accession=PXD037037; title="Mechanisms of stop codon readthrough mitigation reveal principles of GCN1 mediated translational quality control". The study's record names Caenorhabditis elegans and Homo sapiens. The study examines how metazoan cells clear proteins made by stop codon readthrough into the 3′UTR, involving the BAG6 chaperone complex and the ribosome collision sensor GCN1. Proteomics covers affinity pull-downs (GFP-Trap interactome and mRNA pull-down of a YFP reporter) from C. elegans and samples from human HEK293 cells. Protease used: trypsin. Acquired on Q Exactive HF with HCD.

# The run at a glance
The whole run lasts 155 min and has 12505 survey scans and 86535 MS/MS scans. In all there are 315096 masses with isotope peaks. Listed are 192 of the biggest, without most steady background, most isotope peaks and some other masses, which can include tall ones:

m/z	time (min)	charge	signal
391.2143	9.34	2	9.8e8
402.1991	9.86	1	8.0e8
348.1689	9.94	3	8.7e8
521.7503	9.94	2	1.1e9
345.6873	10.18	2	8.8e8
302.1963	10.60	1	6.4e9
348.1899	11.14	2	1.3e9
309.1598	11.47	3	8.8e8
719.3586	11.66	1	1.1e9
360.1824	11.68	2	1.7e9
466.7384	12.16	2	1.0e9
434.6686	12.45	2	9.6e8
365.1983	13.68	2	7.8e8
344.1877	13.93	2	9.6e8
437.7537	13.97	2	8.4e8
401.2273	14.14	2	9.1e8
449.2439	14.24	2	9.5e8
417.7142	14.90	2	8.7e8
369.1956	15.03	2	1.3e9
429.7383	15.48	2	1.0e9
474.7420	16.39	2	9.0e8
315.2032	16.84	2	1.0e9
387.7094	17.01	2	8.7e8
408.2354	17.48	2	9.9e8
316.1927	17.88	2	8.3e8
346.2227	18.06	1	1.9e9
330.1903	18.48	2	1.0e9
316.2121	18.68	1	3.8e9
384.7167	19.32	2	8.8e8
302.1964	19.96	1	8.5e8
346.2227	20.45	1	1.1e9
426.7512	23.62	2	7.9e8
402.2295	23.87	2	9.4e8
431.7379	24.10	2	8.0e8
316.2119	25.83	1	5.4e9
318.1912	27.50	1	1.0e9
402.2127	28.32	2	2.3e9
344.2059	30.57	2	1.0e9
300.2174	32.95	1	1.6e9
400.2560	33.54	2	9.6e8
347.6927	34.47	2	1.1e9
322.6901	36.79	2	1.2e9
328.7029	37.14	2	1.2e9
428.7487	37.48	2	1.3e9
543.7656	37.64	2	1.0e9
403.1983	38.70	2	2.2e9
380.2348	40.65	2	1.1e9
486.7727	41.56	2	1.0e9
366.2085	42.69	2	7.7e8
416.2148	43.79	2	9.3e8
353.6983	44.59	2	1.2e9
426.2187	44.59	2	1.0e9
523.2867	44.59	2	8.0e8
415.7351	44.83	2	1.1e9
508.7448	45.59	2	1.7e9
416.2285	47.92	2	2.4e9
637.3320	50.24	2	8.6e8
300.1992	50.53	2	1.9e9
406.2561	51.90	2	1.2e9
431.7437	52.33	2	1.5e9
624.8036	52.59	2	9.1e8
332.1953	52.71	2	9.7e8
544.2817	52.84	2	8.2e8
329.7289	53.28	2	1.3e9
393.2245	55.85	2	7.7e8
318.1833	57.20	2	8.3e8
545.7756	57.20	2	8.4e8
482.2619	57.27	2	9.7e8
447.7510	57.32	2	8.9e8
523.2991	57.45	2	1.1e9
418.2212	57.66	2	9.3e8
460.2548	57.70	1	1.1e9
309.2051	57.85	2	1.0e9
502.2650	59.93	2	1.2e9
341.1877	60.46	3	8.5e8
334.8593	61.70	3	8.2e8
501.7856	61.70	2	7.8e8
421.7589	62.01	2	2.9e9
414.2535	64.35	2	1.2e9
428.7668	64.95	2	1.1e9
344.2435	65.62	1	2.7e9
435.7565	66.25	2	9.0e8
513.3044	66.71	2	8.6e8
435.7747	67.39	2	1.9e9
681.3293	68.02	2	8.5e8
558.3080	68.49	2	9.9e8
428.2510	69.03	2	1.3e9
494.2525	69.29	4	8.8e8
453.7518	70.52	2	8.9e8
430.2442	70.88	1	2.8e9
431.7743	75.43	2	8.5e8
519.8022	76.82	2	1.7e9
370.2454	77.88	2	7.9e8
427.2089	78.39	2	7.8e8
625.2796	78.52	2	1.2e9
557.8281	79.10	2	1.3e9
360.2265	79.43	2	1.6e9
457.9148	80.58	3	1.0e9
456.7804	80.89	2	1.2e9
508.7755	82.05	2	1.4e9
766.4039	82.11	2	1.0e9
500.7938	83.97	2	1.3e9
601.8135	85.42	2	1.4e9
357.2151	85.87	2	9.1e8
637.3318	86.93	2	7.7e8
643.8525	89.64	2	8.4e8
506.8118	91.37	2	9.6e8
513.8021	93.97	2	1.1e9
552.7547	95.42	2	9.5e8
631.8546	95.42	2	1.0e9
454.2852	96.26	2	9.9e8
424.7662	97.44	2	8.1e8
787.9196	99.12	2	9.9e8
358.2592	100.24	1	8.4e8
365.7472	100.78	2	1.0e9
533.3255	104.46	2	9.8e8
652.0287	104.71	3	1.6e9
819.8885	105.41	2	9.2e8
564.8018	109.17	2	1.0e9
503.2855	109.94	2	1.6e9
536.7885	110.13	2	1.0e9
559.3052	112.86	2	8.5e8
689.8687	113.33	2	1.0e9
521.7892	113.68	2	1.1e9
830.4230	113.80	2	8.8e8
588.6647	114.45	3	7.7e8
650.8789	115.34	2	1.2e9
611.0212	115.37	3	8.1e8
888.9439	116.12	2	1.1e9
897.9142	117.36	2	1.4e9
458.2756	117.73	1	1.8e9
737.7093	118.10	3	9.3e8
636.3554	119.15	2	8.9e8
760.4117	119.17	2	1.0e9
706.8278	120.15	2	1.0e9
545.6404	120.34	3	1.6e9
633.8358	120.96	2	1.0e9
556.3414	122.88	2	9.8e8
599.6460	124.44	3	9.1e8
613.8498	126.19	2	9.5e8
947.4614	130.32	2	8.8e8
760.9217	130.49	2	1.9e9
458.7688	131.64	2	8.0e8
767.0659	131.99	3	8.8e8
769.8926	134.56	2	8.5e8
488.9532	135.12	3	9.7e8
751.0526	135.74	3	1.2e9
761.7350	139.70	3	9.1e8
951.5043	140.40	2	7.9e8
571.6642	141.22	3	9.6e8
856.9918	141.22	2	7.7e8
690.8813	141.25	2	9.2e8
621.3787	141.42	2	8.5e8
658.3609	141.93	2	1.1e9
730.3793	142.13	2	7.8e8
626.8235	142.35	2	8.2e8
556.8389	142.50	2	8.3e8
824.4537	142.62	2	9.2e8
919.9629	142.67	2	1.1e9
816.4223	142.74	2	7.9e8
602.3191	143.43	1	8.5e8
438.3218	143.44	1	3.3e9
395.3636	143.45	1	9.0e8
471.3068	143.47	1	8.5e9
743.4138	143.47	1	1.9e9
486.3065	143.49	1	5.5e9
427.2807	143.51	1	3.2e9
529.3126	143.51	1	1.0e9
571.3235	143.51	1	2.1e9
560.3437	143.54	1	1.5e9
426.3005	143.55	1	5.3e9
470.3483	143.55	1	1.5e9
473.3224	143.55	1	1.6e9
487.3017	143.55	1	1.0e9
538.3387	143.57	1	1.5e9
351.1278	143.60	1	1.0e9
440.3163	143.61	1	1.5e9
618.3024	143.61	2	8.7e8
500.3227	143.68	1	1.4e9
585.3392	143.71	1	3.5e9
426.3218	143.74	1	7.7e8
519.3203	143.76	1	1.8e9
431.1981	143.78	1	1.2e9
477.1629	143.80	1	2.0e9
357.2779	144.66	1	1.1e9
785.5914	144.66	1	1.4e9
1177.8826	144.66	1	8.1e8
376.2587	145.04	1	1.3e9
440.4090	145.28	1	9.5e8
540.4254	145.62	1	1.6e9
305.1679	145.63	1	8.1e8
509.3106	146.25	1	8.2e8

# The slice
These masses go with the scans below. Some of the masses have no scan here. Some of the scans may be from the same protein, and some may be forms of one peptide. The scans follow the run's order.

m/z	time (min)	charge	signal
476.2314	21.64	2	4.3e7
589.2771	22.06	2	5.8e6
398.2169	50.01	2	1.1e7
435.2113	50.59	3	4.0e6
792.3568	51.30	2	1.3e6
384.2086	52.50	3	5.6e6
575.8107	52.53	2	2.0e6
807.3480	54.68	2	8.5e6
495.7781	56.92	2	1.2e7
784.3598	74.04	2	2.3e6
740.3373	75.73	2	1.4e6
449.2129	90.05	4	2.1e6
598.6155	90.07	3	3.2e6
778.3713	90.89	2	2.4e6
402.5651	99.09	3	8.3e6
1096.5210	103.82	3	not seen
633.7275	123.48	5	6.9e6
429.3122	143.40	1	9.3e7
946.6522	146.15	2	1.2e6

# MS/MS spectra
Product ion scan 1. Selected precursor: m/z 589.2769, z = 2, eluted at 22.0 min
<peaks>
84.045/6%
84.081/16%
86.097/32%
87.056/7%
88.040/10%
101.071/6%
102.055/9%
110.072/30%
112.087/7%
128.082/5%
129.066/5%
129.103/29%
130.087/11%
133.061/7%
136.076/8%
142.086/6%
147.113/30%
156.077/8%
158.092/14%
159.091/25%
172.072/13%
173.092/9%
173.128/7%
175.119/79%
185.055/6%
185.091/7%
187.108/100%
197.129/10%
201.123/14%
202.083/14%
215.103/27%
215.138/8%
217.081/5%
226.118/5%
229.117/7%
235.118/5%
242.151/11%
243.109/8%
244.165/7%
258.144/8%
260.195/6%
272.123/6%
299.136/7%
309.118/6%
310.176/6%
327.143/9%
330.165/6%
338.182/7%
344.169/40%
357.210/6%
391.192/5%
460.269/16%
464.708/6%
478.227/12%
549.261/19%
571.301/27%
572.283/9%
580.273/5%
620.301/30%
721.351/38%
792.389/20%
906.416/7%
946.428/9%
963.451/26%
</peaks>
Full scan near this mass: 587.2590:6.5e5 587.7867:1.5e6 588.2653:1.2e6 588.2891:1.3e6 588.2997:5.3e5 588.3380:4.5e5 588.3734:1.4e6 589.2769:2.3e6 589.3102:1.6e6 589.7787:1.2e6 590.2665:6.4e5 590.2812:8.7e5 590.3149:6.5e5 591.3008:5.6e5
Annotation: 175.12 y1 +R; 391.19 y3 +TD; 478.23 y4 +S; 549.26 y5 +A; 620.30 y6 +A; 721.35 y7 +T; 792.39 y8 +A; 906.42 y9 +N; 963.45 y10 +G; 215.10 b2 +DV; 272.12 b3 +G; 158.09 y1-NH3; 946.43 y10-NH3; 88.04 a1; 187.11 a2; 580.27 prec-H2O++; 172.07 int(GN); 173.09 int(AT); 217.08 int(TD); 243.11 int(GNA); 87.06 immonium N; 112.09 immonium R-NH3
ID: DVGNATAASTDR
Match confidence: confident, 99%
Protein: B box-type domain-containing protein (nhl-2, Q19818)

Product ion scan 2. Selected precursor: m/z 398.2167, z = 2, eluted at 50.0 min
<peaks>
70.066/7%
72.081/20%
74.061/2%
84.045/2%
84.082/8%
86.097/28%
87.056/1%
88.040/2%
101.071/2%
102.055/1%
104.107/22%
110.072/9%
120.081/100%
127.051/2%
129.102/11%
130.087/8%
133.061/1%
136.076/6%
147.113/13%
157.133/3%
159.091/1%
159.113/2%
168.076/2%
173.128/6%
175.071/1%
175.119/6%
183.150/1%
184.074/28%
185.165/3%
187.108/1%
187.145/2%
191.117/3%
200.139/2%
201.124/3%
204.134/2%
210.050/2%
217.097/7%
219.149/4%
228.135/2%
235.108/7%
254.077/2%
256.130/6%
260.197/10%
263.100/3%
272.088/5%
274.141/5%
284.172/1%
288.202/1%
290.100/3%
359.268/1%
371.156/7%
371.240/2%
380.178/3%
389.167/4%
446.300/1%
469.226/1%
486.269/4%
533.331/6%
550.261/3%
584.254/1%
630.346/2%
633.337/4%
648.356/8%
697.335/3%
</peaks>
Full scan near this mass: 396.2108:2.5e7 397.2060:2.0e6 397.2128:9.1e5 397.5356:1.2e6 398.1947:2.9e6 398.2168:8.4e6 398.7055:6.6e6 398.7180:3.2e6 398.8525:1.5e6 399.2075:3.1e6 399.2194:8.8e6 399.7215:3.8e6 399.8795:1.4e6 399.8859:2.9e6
Annotation: 147.11 y1 +K; 260.20 y2 +I; 359.27 y3 +V; 446.30 y4 +S; 533.33 y5 +S; 648.36 y6 +D; 263.10 b2 +FD; 129.10 y1-H2O; 130.09 y1-NH3; 630.35 y6-H2O; 235.11 a2; 159.11 int(SV-CO); 175.07 int(SS); 187.11 int(SV); 256.13 int(SSV-H2O); 272.09 int(DSS-H2O); 274.14 int(SSV); 290.10 int(DSS); 389.17 int(DSSV); 72.08 immonium V; 84.08 immonium K-NH3; 86.10 immonium L/I; 88.04 immonium D; 120.08 immonium F
ID: FDSSVIK
Match confidence: probable, 95%
Protein: 3-hydroxyacyl-CoA dehydrogenase NAD binding domain-containing protein (CELE_F21C10.10, Q19660)

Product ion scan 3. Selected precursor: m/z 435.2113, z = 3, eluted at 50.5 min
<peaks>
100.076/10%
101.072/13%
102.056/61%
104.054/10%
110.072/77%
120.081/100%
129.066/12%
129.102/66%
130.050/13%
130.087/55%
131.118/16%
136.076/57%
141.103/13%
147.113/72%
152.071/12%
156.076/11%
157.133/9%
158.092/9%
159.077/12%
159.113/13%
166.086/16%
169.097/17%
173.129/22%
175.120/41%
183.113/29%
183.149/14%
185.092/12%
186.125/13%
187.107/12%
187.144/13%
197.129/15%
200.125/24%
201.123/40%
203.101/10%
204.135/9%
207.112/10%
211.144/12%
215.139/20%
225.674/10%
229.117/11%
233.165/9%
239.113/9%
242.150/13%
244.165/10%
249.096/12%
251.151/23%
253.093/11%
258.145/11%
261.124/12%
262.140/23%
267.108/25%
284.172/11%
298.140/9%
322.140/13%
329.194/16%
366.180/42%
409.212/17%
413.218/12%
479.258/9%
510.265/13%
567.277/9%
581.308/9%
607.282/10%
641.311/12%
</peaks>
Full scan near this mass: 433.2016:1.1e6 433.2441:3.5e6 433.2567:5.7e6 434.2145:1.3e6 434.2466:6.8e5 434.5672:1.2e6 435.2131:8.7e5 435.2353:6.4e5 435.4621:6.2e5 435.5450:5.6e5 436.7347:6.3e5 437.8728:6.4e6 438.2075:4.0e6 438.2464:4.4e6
Annotation: 147.11 y1 +K; 262.14 y2 +D; 409.21 y3 +F; 510.27 y4 +T; 567.28 y5 +G; 251.15 b2 +IH; 366.18 b3 +D; 479.26 b4 +I; 129.10 y1-H2O; 130.09 y1-NH3; 102.06 immonium E; 110.07 immonium H; 120.08 immonium F
ID: IHDIEEGTFDK
Match confidence: confident, 99%
Protein: Leucine-rich repeat-containing protein egg-6 (egg-6, P90920)

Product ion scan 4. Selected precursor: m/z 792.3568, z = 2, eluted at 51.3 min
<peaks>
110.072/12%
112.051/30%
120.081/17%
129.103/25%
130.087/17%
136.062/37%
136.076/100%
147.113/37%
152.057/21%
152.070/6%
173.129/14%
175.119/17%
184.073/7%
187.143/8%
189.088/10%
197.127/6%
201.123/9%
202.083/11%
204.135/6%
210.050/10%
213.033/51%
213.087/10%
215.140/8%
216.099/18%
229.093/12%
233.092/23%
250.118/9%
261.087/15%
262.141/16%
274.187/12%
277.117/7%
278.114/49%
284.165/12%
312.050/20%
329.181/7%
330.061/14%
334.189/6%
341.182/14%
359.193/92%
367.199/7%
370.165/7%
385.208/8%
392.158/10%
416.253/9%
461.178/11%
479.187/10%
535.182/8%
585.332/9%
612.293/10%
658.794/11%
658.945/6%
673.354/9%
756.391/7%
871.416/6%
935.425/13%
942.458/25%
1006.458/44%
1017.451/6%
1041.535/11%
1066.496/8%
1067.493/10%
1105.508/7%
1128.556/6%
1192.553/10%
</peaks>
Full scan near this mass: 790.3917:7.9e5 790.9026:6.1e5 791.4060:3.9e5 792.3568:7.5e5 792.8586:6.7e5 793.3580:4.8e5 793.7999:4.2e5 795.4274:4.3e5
Annotation: 147.11 y1 +K; 262.14 y2 +D; 359.19 y3 +P; 673.35 y6 +NSL; 935.43 y8 +DM[Oxidation]; 1006.46 y9 +A; 1105.51 y10 +V; 1192.55 y11 +S; 278.11 b2 +YN; 392.16 b3 +N; 479.19 b4 +S; 129.10 y1-H2O; 130.09 y1-NH3; 341.18 y3-H2O; 756.39 y7-CH4SO; 871.42 y8-CH4SO; 942.46 y9-CH4SO; 1128.56 y11-CH4SO; 261.09 b2-NH3; 461.18 b4-H2O; 250.12 a2; 173.13 int(SL-CO); 184.07 int(NS-H2O); 201.12 int(SL); 202.08 int(NS); 213.09 int(PD); 229.09 int(NN); 136.08 immonium Y
ID: YNNSVADM[Oxidation]NSLPDK
Match confidence: confident, 99%
Protein: B box-type domain-containing protein (nhl-2, Q19818)

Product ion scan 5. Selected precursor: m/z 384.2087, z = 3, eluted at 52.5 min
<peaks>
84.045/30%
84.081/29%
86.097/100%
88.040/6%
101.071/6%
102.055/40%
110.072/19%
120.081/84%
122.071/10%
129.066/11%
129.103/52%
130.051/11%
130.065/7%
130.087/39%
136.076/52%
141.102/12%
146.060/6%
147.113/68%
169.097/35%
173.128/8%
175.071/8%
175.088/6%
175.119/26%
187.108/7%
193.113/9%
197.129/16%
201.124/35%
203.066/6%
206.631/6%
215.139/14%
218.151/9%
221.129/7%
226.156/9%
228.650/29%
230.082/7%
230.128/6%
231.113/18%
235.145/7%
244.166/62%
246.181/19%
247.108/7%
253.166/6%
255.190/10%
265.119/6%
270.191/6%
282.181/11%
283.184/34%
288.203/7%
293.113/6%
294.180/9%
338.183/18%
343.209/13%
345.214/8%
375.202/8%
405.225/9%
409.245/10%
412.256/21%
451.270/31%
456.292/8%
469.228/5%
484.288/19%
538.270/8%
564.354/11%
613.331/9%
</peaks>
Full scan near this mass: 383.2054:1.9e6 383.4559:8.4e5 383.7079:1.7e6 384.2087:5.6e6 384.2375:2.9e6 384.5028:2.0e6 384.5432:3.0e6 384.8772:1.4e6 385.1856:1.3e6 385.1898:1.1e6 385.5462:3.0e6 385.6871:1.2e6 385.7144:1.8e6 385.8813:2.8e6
Annotation: 147.11 y1 +K; 246.18 y2 +V; 409.25 y3 +Y; 270.19 b2 +LR; 193.11 b3++ +D; 484.29 b4 +V; 613.33 b5 +E; 129.10 y1-H2O; 130.09 y1-NH3; 253.17 b2-NH3; 456.29 a4; 84.05 immonium E-H2O; 84.08 immonium K-NH3; 86.10 immonium L/I; 88.04 immonium D; 102.06 immonium E; 136.08 immonium Y
ID: LRDVEEYVK
Match confidence: confident, 99%
Protein: Probable exosome complex exonuclease RRP44 (dis-3, Q17632)

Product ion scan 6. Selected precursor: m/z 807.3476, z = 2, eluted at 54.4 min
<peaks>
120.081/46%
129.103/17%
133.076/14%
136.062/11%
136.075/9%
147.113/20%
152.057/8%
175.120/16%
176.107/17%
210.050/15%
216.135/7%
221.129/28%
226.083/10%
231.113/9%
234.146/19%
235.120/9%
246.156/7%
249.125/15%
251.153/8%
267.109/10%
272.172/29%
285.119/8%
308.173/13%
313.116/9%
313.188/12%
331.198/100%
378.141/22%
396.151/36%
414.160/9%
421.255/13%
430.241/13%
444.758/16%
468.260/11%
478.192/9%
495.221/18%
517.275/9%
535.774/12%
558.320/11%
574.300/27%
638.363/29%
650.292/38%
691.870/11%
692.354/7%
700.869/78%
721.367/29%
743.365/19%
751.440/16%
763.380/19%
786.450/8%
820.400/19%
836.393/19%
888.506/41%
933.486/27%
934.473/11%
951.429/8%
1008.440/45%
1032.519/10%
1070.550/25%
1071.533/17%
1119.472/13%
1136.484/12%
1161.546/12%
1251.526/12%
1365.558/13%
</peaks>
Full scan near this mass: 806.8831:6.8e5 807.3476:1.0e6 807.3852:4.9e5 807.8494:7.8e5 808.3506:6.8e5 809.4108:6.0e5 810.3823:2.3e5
Annotation: 175.12 y1 +R; 272.17 y2 +P; 430.24 y4 +GT; 517.28 y5 +S; 574.30 y6 +G; 721.37 y7 +F; 836.39 y8 +D; 951.43 y9 +D; 1008.44 y10 +G; 1136.48 y11 +Q; 1251.53 y12 +D; 1365.56 y13 +N; 249.13 b2 +FT; 478.19 b4 +ND; 1119.47 y11-NH3; 231.11 b2-H2O; 221.13 a2; 120.08 immonium F
ID: FTNDQGDDFGSGTPR
Match confidence: confident, 99%
Protein: EGF-like domain-containing protein (CELE_R09H10.5, Q21884)

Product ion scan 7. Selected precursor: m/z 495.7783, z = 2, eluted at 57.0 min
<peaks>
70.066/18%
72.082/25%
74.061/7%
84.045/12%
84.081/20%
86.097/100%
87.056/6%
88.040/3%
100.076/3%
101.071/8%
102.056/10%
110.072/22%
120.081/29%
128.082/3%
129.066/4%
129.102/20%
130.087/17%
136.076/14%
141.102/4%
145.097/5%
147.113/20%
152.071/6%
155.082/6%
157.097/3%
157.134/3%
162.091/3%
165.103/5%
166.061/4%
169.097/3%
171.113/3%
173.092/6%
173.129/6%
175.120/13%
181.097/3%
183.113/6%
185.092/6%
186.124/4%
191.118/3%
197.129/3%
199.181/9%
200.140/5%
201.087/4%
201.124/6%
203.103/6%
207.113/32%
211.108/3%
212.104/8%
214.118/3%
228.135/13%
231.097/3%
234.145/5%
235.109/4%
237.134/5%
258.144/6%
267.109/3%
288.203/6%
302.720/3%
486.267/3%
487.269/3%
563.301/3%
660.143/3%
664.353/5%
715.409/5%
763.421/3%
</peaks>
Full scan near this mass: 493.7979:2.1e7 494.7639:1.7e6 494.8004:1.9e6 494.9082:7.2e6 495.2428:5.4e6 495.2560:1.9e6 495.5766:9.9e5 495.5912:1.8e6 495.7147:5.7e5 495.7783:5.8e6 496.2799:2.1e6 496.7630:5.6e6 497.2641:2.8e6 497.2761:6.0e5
Annotation: 147.11 y1 +K; 234.15 y2 +S; 563.30 y5 +TDI; 664.35 y6 +T; 763.42 y7 +V; 228.14 b2 +IN; 129.10 y1-H2O; 130.09 y1-NH3; 211.11 b2-NH3; 200.14 a2; 487.27 prec-NH3++; 72.08 immonium V; 74.06 immonium T; 84.08 immonium K-NH3; 86.10 immonium L/I; 87.06 immonium N; 88.04 immonium D
ID: INVTTDISK
Match confidence: likely, 70%
Alternatives: NILSDTLSK [unlikely, 25%]
Protein: 3-hydroxyacyl-CoA dehydrogenase NAD binding domain-containing protein (CELE_F21C10.10, Q19660), if the peptide is right

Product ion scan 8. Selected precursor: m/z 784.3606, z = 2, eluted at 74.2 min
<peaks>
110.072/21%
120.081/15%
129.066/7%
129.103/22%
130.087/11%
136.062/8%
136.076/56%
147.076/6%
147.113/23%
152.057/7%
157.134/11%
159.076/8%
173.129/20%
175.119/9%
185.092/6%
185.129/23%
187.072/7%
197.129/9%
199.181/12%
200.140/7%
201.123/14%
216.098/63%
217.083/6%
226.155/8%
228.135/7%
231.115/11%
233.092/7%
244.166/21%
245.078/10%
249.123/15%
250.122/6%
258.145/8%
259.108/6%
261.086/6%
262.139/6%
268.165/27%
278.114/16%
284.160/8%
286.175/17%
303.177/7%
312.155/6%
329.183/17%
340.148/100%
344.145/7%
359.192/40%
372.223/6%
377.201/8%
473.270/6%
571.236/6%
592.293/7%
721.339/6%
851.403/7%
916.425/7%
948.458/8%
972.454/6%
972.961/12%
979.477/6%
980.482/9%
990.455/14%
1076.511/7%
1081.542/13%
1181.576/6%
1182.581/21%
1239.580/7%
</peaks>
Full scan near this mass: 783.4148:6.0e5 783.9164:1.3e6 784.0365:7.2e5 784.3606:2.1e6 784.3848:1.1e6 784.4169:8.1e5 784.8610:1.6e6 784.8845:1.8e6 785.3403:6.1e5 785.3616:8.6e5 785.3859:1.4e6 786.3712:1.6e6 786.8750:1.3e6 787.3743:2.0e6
Compared with scan 4, the neutral mass is about 15.99 Da lighter. Shared peaks include scan 4's b2, y1, y2 and y3. Shifted by that mass: that scan's y9 to 990.46.
Annotation: 147.11 y1 +K; 262.14 y2 +D; 359.19 y3 +P; 990.46 y9; 278.11 b2 +YN; 129.10 y1-H2O; 130.09 y1-NH3; 972.45 y9-H2O; 261.09 b2-NH3; 258.15 int(SVA); 136.08 immonium Y
ID: YNNSVADMNSLPDK
Match confidence: probable, 90%
Protein: B box-type domain-containing protein (nhl-2, Q19818)
Likely also present: IATVTTSNSAFTGAPK, charge 2, m/z 783.42; its peaks: 185.13 b2; 244.17 y2; 286.18 b3; 372.22 y4; 473.27 y5; 1181.58 y12

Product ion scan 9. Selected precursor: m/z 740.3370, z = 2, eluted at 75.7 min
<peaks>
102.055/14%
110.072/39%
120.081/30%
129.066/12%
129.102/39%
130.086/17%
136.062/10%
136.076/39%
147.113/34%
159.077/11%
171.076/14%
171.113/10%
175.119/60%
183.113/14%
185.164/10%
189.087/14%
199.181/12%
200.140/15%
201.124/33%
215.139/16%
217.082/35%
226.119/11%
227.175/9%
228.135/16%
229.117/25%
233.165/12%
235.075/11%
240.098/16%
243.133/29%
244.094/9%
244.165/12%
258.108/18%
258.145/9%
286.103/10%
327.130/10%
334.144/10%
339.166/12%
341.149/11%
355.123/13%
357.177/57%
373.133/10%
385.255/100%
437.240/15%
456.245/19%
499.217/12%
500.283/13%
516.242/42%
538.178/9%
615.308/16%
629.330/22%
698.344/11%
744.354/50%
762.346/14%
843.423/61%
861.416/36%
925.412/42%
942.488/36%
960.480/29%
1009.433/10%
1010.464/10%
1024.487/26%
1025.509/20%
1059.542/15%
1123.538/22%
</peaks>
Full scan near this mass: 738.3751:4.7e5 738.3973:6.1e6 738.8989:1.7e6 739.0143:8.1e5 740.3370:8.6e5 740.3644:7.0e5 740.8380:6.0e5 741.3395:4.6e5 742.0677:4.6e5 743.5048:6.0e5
Annotation: 175.12 y1 +R; 385.26 y3 +PL; 500.28 y4 +D; 629.33 y5 +E; 744.35 y6 +D; 843.42 y7 +V; 942.49 y8 +V; 217.08 b2 +TD; 538.18 b5 +SSM[Oxidation]; 286.10 b3-H2O; 373.13 b4-H2O; 189.09 a2; 334.14 int(SM[Oxidation]V); 102.06 immonium E
ID: TDSSM[Oxidation]VVDEDPLR
Match confidence: confident, 99%
Protein: Mitochondrial fission factor (mff-2, P91344)

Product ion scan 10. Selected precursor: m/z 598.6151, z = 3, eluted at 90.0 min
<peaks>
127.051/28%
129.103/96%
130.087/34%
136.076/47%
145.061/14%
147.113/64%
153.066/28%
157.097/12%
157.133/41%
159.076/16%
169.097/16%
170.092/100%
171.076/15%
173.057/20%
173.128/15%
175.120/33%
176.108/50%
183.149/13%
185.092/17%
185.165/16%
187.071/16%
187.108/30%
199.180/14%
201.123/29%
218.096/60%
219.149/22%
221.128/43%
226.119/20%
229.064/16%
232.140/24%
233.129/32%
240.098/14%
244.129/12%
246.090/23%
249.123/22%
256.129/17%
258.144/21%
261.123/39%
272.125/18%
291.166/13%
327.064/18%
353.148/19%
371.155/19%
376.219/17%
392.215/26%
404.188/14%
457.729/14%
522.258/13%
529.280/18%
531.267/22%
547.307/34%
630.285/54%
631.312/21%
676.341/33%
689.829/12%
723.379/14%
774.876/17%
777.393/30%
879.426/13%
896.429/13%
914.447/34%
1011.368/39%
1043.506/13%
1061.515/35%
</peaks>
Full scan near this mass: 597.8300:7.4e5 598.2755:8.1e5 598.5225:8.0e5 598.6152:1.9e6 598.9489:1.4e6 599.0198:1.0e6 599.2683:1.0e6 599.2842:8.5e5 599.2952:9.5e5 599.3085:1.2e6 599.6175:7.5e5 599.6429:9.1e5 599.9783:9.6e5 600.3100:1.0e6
Annotation: 147.11 y1 +K; 291.17 y3 +GS; 392.22 y4 +T; 529.28 y5 +H; 676.34 y6 +F; 777.39 y7 +T; 914.45 y8 +H; 457.73 y8++; 1061.52 y9 +F; 531.27 y9++; 631.31 y11++ +TV; 774.88 y14++ +DAT; 246.09 b2 +NM; 129.10 y1-H2O; 130.09 y1-NH3; 896.43 y8-H2O; 1043.51 y9-H2O; 522.26 y9-H2O++; 229.06 b2-NH3; 218.10 a2
ID: NMDATTVFHTFHTGSK
Match confidence: confident, 99%
Protein: Delta(5) fatty acid desaturase fat-4 (fat-4, G5EG11)

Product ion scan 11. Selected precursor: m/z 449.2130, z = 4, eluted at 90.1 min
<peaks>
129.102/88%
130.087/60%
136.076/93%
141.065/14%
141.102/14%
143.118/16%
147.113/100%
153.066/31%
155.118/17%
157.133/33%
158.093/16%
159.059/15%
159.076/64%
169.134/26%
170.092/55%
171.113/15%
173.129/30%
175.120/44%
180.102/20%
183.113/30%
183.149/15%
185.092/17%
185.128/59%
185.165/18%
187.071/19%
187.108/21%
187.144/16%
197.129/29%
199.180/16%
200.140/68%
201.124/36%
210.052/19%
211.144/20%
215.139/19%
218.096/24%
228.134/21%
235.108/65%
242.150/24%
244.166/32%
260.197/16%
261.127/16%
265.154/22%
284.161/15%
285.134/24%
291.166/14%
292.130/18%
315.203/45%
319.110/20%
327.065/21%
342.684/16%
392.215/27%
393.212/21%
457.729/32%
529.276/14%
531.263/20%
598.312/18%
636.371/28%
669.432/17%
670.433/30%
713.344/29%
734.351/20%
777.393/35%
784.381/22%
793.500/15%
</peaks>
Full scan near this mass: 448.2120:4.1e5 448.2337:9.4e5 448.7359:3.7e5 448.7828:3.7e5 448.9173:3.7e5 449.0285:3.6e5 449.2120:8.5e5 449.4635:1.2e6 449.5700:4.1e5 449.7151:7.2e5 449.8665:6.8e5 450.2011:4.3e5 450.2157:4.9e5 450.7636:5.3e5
Same neutral mass as scan 10, in a different charge state and at about the same time. Recurring here: scan 10's y1, y3, y4, y5, y7, y8++ and y9++.
Annotation: 147.11 y1 +K; 291.17 y3 +GS; 392.22 y4 +T; 529.28 y5 +H; 777.39 y7 +TF; 457.73 y8++ +H; 531.26 y9++ +F; 129.10 y1-H2O; 130.09 y1-NH3; 218.10 a2
ID: NMDATTVFHTFHTGSK
Match confidence: probable, 90%
Protein: Delta(5) fatty acid desaturase fat-4 (fat-4, G5EG11)

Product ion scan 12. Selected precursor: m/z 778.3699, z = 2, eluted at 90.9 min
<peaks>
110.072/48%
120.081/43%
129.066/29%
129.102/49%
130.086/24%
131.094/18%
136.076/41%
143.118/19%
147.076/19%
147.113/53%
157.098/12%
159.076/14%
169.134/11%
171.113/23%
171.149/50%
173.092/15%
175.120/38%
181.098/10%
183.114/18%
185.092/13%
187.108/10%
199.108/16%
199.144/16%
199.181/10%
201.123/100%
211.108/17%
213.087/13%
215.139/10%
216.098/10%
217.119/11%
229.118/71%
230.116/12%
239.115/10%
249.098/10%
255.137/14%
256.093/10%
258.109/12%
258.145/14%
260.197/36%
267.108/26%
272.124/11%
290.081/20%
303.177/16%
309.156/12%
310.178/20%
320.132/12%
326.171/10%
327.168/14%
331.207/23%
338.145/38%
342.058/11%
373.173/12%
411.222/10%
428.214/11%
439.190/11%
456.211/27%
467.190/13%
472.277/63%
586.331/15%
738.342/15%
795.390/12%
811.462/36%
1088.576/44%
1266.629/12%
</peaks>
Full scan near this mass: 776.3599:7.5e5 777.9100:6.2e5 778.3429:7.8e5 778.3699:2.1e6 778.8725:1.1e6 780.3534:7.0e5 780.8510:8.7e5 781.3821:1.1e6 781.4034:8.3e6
Annotation: 147.11 y1 +K; 260.20 y2 +I; 472.28 y4 +PD; 811.46 y7 +PEI; 290.08 b2 +EC[Carbamidomethyl]; 129.10 y1-H2O; 130.09 y1-NH3
ID: EC[Carbamidomethyl]PTQEPEIPDIK
Match confidence: probable, 90%
Protein: Delta(5) fatty acid desaturase fat-4 (fat-4, G5EG11)

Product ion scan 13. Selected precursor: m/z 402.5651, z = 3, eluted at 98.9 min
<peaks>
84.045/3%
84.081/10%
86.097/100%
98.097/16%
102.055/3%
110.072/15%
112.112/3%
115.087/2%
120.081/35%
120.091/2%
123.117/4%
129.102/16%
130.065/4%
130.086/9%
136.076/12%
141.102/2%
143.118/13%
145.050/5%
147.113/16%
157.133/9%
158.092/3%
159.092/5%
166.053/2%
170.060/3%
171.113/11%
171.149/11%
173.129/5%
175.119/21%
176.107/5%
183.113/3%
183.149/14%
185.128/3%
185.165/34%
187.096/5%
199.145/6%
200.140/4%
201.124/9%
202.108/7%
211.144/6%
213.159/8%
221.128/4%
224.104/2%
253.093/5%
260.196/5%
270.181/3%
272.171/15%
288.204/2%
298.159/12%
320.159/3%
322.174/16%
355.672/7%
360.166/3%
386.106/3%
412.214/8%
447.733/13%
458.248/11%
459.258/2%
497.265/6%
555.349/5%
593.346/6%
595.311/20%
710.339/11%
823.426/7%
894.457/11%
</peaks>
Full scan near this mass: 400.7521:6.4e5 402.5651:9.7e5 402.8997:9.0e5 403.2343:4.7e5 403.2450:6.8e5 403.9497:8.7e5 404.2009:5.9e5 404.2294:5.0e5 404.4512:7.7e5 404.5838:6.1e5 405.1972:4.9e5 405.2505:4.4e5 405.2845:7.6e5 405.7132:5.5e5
Annotation: 175.12 y1 +R; 272.17 y2 +P; 458.25 y3 +W; 595.31 y4 +H; 298.16 y4++; 710.34 y5 +D; 355.67 y5++; 823.43 y6 +I; 412.21 y6++; 894.46 y7 +A; 447.73 y7++; 497.27 y8++ +V; 213.16 b2 +IV; 158.09 y1-NH3; 185.17 a2; 143.12 int(VA-CO); 157.13 int(AI-CO); 171.11 int(VA); 171.15 int(VV-CO); 185.13 int(AI); 199.15 int(VV); 253.09 int(DH); 270.18 int(VVA); 86.10 immonium L/I; 110.07 immonium H; 159.09 immonium W
ID: IVVAIDHWPR
Match confidence: confident, 99%
Protein: Probable exosome complex exonuclease RRP44 (dis-3, Q17632)

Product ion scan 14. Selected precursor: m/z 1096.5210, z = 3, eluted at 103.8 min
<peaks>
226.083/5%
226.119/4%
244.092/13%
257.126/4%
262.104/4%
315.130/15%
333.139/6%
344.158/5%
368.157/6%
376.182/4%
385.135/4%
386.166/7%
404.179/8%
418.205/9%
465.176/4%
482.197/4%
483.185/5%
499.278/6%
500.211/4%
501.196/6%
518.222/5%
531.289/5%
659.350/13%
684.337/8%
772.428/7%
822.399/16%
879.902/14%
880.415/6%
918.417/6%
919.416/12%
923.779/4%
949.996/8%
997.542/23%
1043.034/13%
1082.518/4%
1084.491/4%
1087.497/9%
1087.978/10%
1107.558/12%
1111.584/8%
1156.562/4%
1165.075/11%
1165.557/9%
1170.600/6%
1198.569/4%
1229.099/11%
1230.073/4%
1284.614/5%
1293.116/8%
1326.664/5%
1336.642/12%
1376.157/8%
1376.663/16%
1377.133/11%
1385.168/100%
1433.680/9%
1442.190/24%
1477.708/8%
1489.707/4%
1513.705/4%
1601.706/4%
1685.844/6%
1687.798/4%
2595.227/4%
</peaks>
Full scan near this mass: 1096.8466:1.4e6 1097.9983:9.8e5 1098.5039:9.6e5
Annotation: 418.21 y4; 531.29 y5 +I; 659.35 y7 +GA; 772.43 y8 +L; 997.54 y10 +PQ; 499.28 y10++; 1111.58 y11 +N; 1326.66 y13 +SQ; 1685.84 y16 +PVY; 950.00 y18++ +GR; 1043.03 y19++ +W; 1107.56 y20++ +E; 1165.08 y21++ +D; 1229.10 y22++ +Q; 1293.12 y23++ +Q; 1336.64 y24++ +S; 1385.17 y25++ +P; 1442.19 y26++ +N; 1477.71 y27++ +A; 262.10 b3 +SSS; 333.14 b4 +A; 404.18 b5 +A; 518.22 b6 +N; 1601.71 b15; 344.16 y3-NH3; 1156.56 y21-NH3++; 1284.61 y23-NH3++; 1376.16 y25-H2O++; 1376.66 y25-NH3++; 1433.68 y26-NH3++; 244.09 b3-H2O; 315.13 b4-H2O; 386.17 b5-H2O; 500.21 b6-H2O; 501.20 b6-NH3; 376.18 a5; 226.12 int(PQ); 257.13 int(QQ)
ID: SSSAANPSQQDEWGRPVYSQNPQLGAIGGER as its M+1 isotope
Match confidence: confident, 99%
Protein: B box-type domain-containing protein (nhl-2, Q19818)

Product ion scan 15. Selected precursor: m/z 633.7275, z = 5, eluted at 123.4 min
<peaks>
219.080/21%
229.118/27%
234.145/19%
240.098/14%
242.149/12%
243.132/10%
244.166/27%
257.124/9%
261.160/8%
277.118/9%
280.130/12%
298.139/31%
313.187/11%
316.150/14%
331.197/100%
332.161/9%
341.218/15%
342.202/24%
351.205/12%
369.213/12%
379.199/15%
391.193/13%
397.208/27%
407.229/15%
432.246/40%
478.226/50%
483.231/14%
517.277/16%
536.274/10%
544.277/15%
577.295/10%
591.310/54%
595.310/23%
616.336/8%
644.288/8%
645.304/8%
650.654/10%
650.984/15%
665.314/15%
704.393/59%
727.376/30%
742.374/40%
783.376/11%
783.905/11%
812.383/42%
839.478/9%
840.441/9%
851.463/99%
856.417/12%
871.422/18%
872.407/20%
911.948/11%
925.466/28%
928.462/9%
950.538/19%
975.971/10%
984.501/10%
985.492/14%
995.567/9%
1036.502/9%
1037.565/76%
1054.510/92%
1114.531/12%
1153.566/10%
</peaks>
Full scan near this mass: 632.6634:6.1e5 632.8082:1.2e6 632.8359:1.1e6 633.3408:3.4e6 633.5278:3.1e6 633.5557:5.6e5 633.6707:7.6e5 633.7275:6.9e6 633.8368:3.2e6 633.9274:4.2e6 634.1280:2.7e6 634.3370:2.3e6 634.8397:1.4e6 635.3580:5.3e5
Annotation: 234.15 y2 +SK; 331.20 y3 +P; 432.25 y4 +T; 595.31 y5 +Y; 742.37 y6 +F; 871.42 y7 +E; 984.50 y8 +L; 928.46 y16++; 341.22 b3 +VIQ; 727.38 b20+++; 313.19 y3-H2O; 577.30 y5-H2O; 342.20 int(VEL); 369.21 int(AIPS); 517.28 int(IQQF); 644.29 int(PSHGHQ)
ID: VIQQFGNLSHAIPSHGHQVELEFYTPSK as its M+1 isotope
Match confidence: probable, 90%
Protein: B box-type domain-containing protein (nhl-2, Q19818)

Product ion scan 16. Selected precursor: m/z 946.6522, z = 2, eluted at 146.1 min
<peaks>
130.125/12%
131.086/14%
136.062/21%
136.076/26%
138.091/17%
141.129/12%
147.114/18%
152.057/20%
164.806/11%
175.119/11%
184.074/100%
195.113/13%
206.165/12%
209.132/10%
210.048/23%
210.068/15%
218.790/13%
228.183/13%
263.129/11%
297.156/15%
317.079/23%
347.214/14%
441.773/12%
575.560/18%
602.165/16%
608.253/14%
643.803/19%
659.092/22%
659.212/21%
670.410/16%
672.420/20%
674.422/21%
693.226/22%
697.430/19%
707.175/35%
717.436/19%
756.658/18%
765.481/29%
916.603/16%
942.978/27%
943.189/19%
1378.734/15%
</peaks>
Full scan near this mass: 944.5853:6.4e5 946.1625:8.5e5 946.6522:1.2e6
Annotation: no assignments
ID: unidentified

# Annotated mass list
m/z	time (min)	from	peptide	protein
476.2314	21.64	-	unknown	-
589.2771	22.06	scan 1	DVGNATAASTDR	nhl-2
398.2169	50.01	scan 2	FDSSVIK	3-hydroxyacyl-CoA dehydrogenase NAD binding domain-containing protein (Q19660)
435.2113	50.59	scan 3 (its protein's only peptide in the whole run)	IHDIEEGTFDK	egg-6 (rests on one peptide)
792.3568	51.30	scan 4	YNNSVADM[Oxidation]NSLPDK	nhl-2
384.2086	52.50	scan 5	LRDVEEYVK	dis-3
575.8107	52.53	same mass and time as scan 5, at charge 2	LRDVEEYVK	dis-3
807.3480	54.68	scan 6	FTNDQGDDFGSGTPR	EGF-like domain-containing protein (Q21884)
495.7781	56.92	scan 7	INVTTDISK (uncertain)	3-hydroxyacyl-CoA dehydrogenase NAD binding domain-containing protein (Q19660), if the peptide is right
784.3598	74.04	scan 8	YNNSVADMNSLPDK	nhl-2
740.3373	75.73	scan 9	TDSSM[Oxidation]VVDEDPLR	mff-2
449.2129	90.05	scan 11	NMDATTVFHTFHTGSK	fat-4
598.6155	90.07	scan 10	NMDATTVFHTFHTGSK	fat-4
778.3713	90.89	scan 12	EC[Carbamidomethyl]PTQEPEIPDIK	fat-4
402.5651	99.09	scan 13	IVVAIDHWPR	dis-3
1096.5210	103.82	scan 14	SSSAANPSQQDEWGRPVYSQNPQLGAIGGER as its M+1 isotope	nhl-2
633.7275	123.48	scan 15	VIQQFGNLSHAIPSHGHQVELEFYTPSK as its M+1 isotope	nhl-2
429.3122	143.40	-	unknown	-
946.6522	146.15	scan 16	unknown	-

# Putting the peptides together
- Scans 1, 4, 8, 14 and 15: 4 peptides of B box-type domain-containing protein (nhl-2, Q19818). These scans cover residues 295-308, 396-423, 448-459 and 472-502 of its 1032 residues.
- Scans 5 and 13: 2 peptides of Probable exosome complex exonuclease RRP44 (dis-3, Q17632). These scans cover residues 312-320 and 407-416 of its 961 residues.
- Scans 10, 11 and 12: 2 peptides of Delta(5) fatty acid desaturase fat-4 (fat-4, G5EG11). These scans cover residues 41-56 and 68-80 of its 447 residues.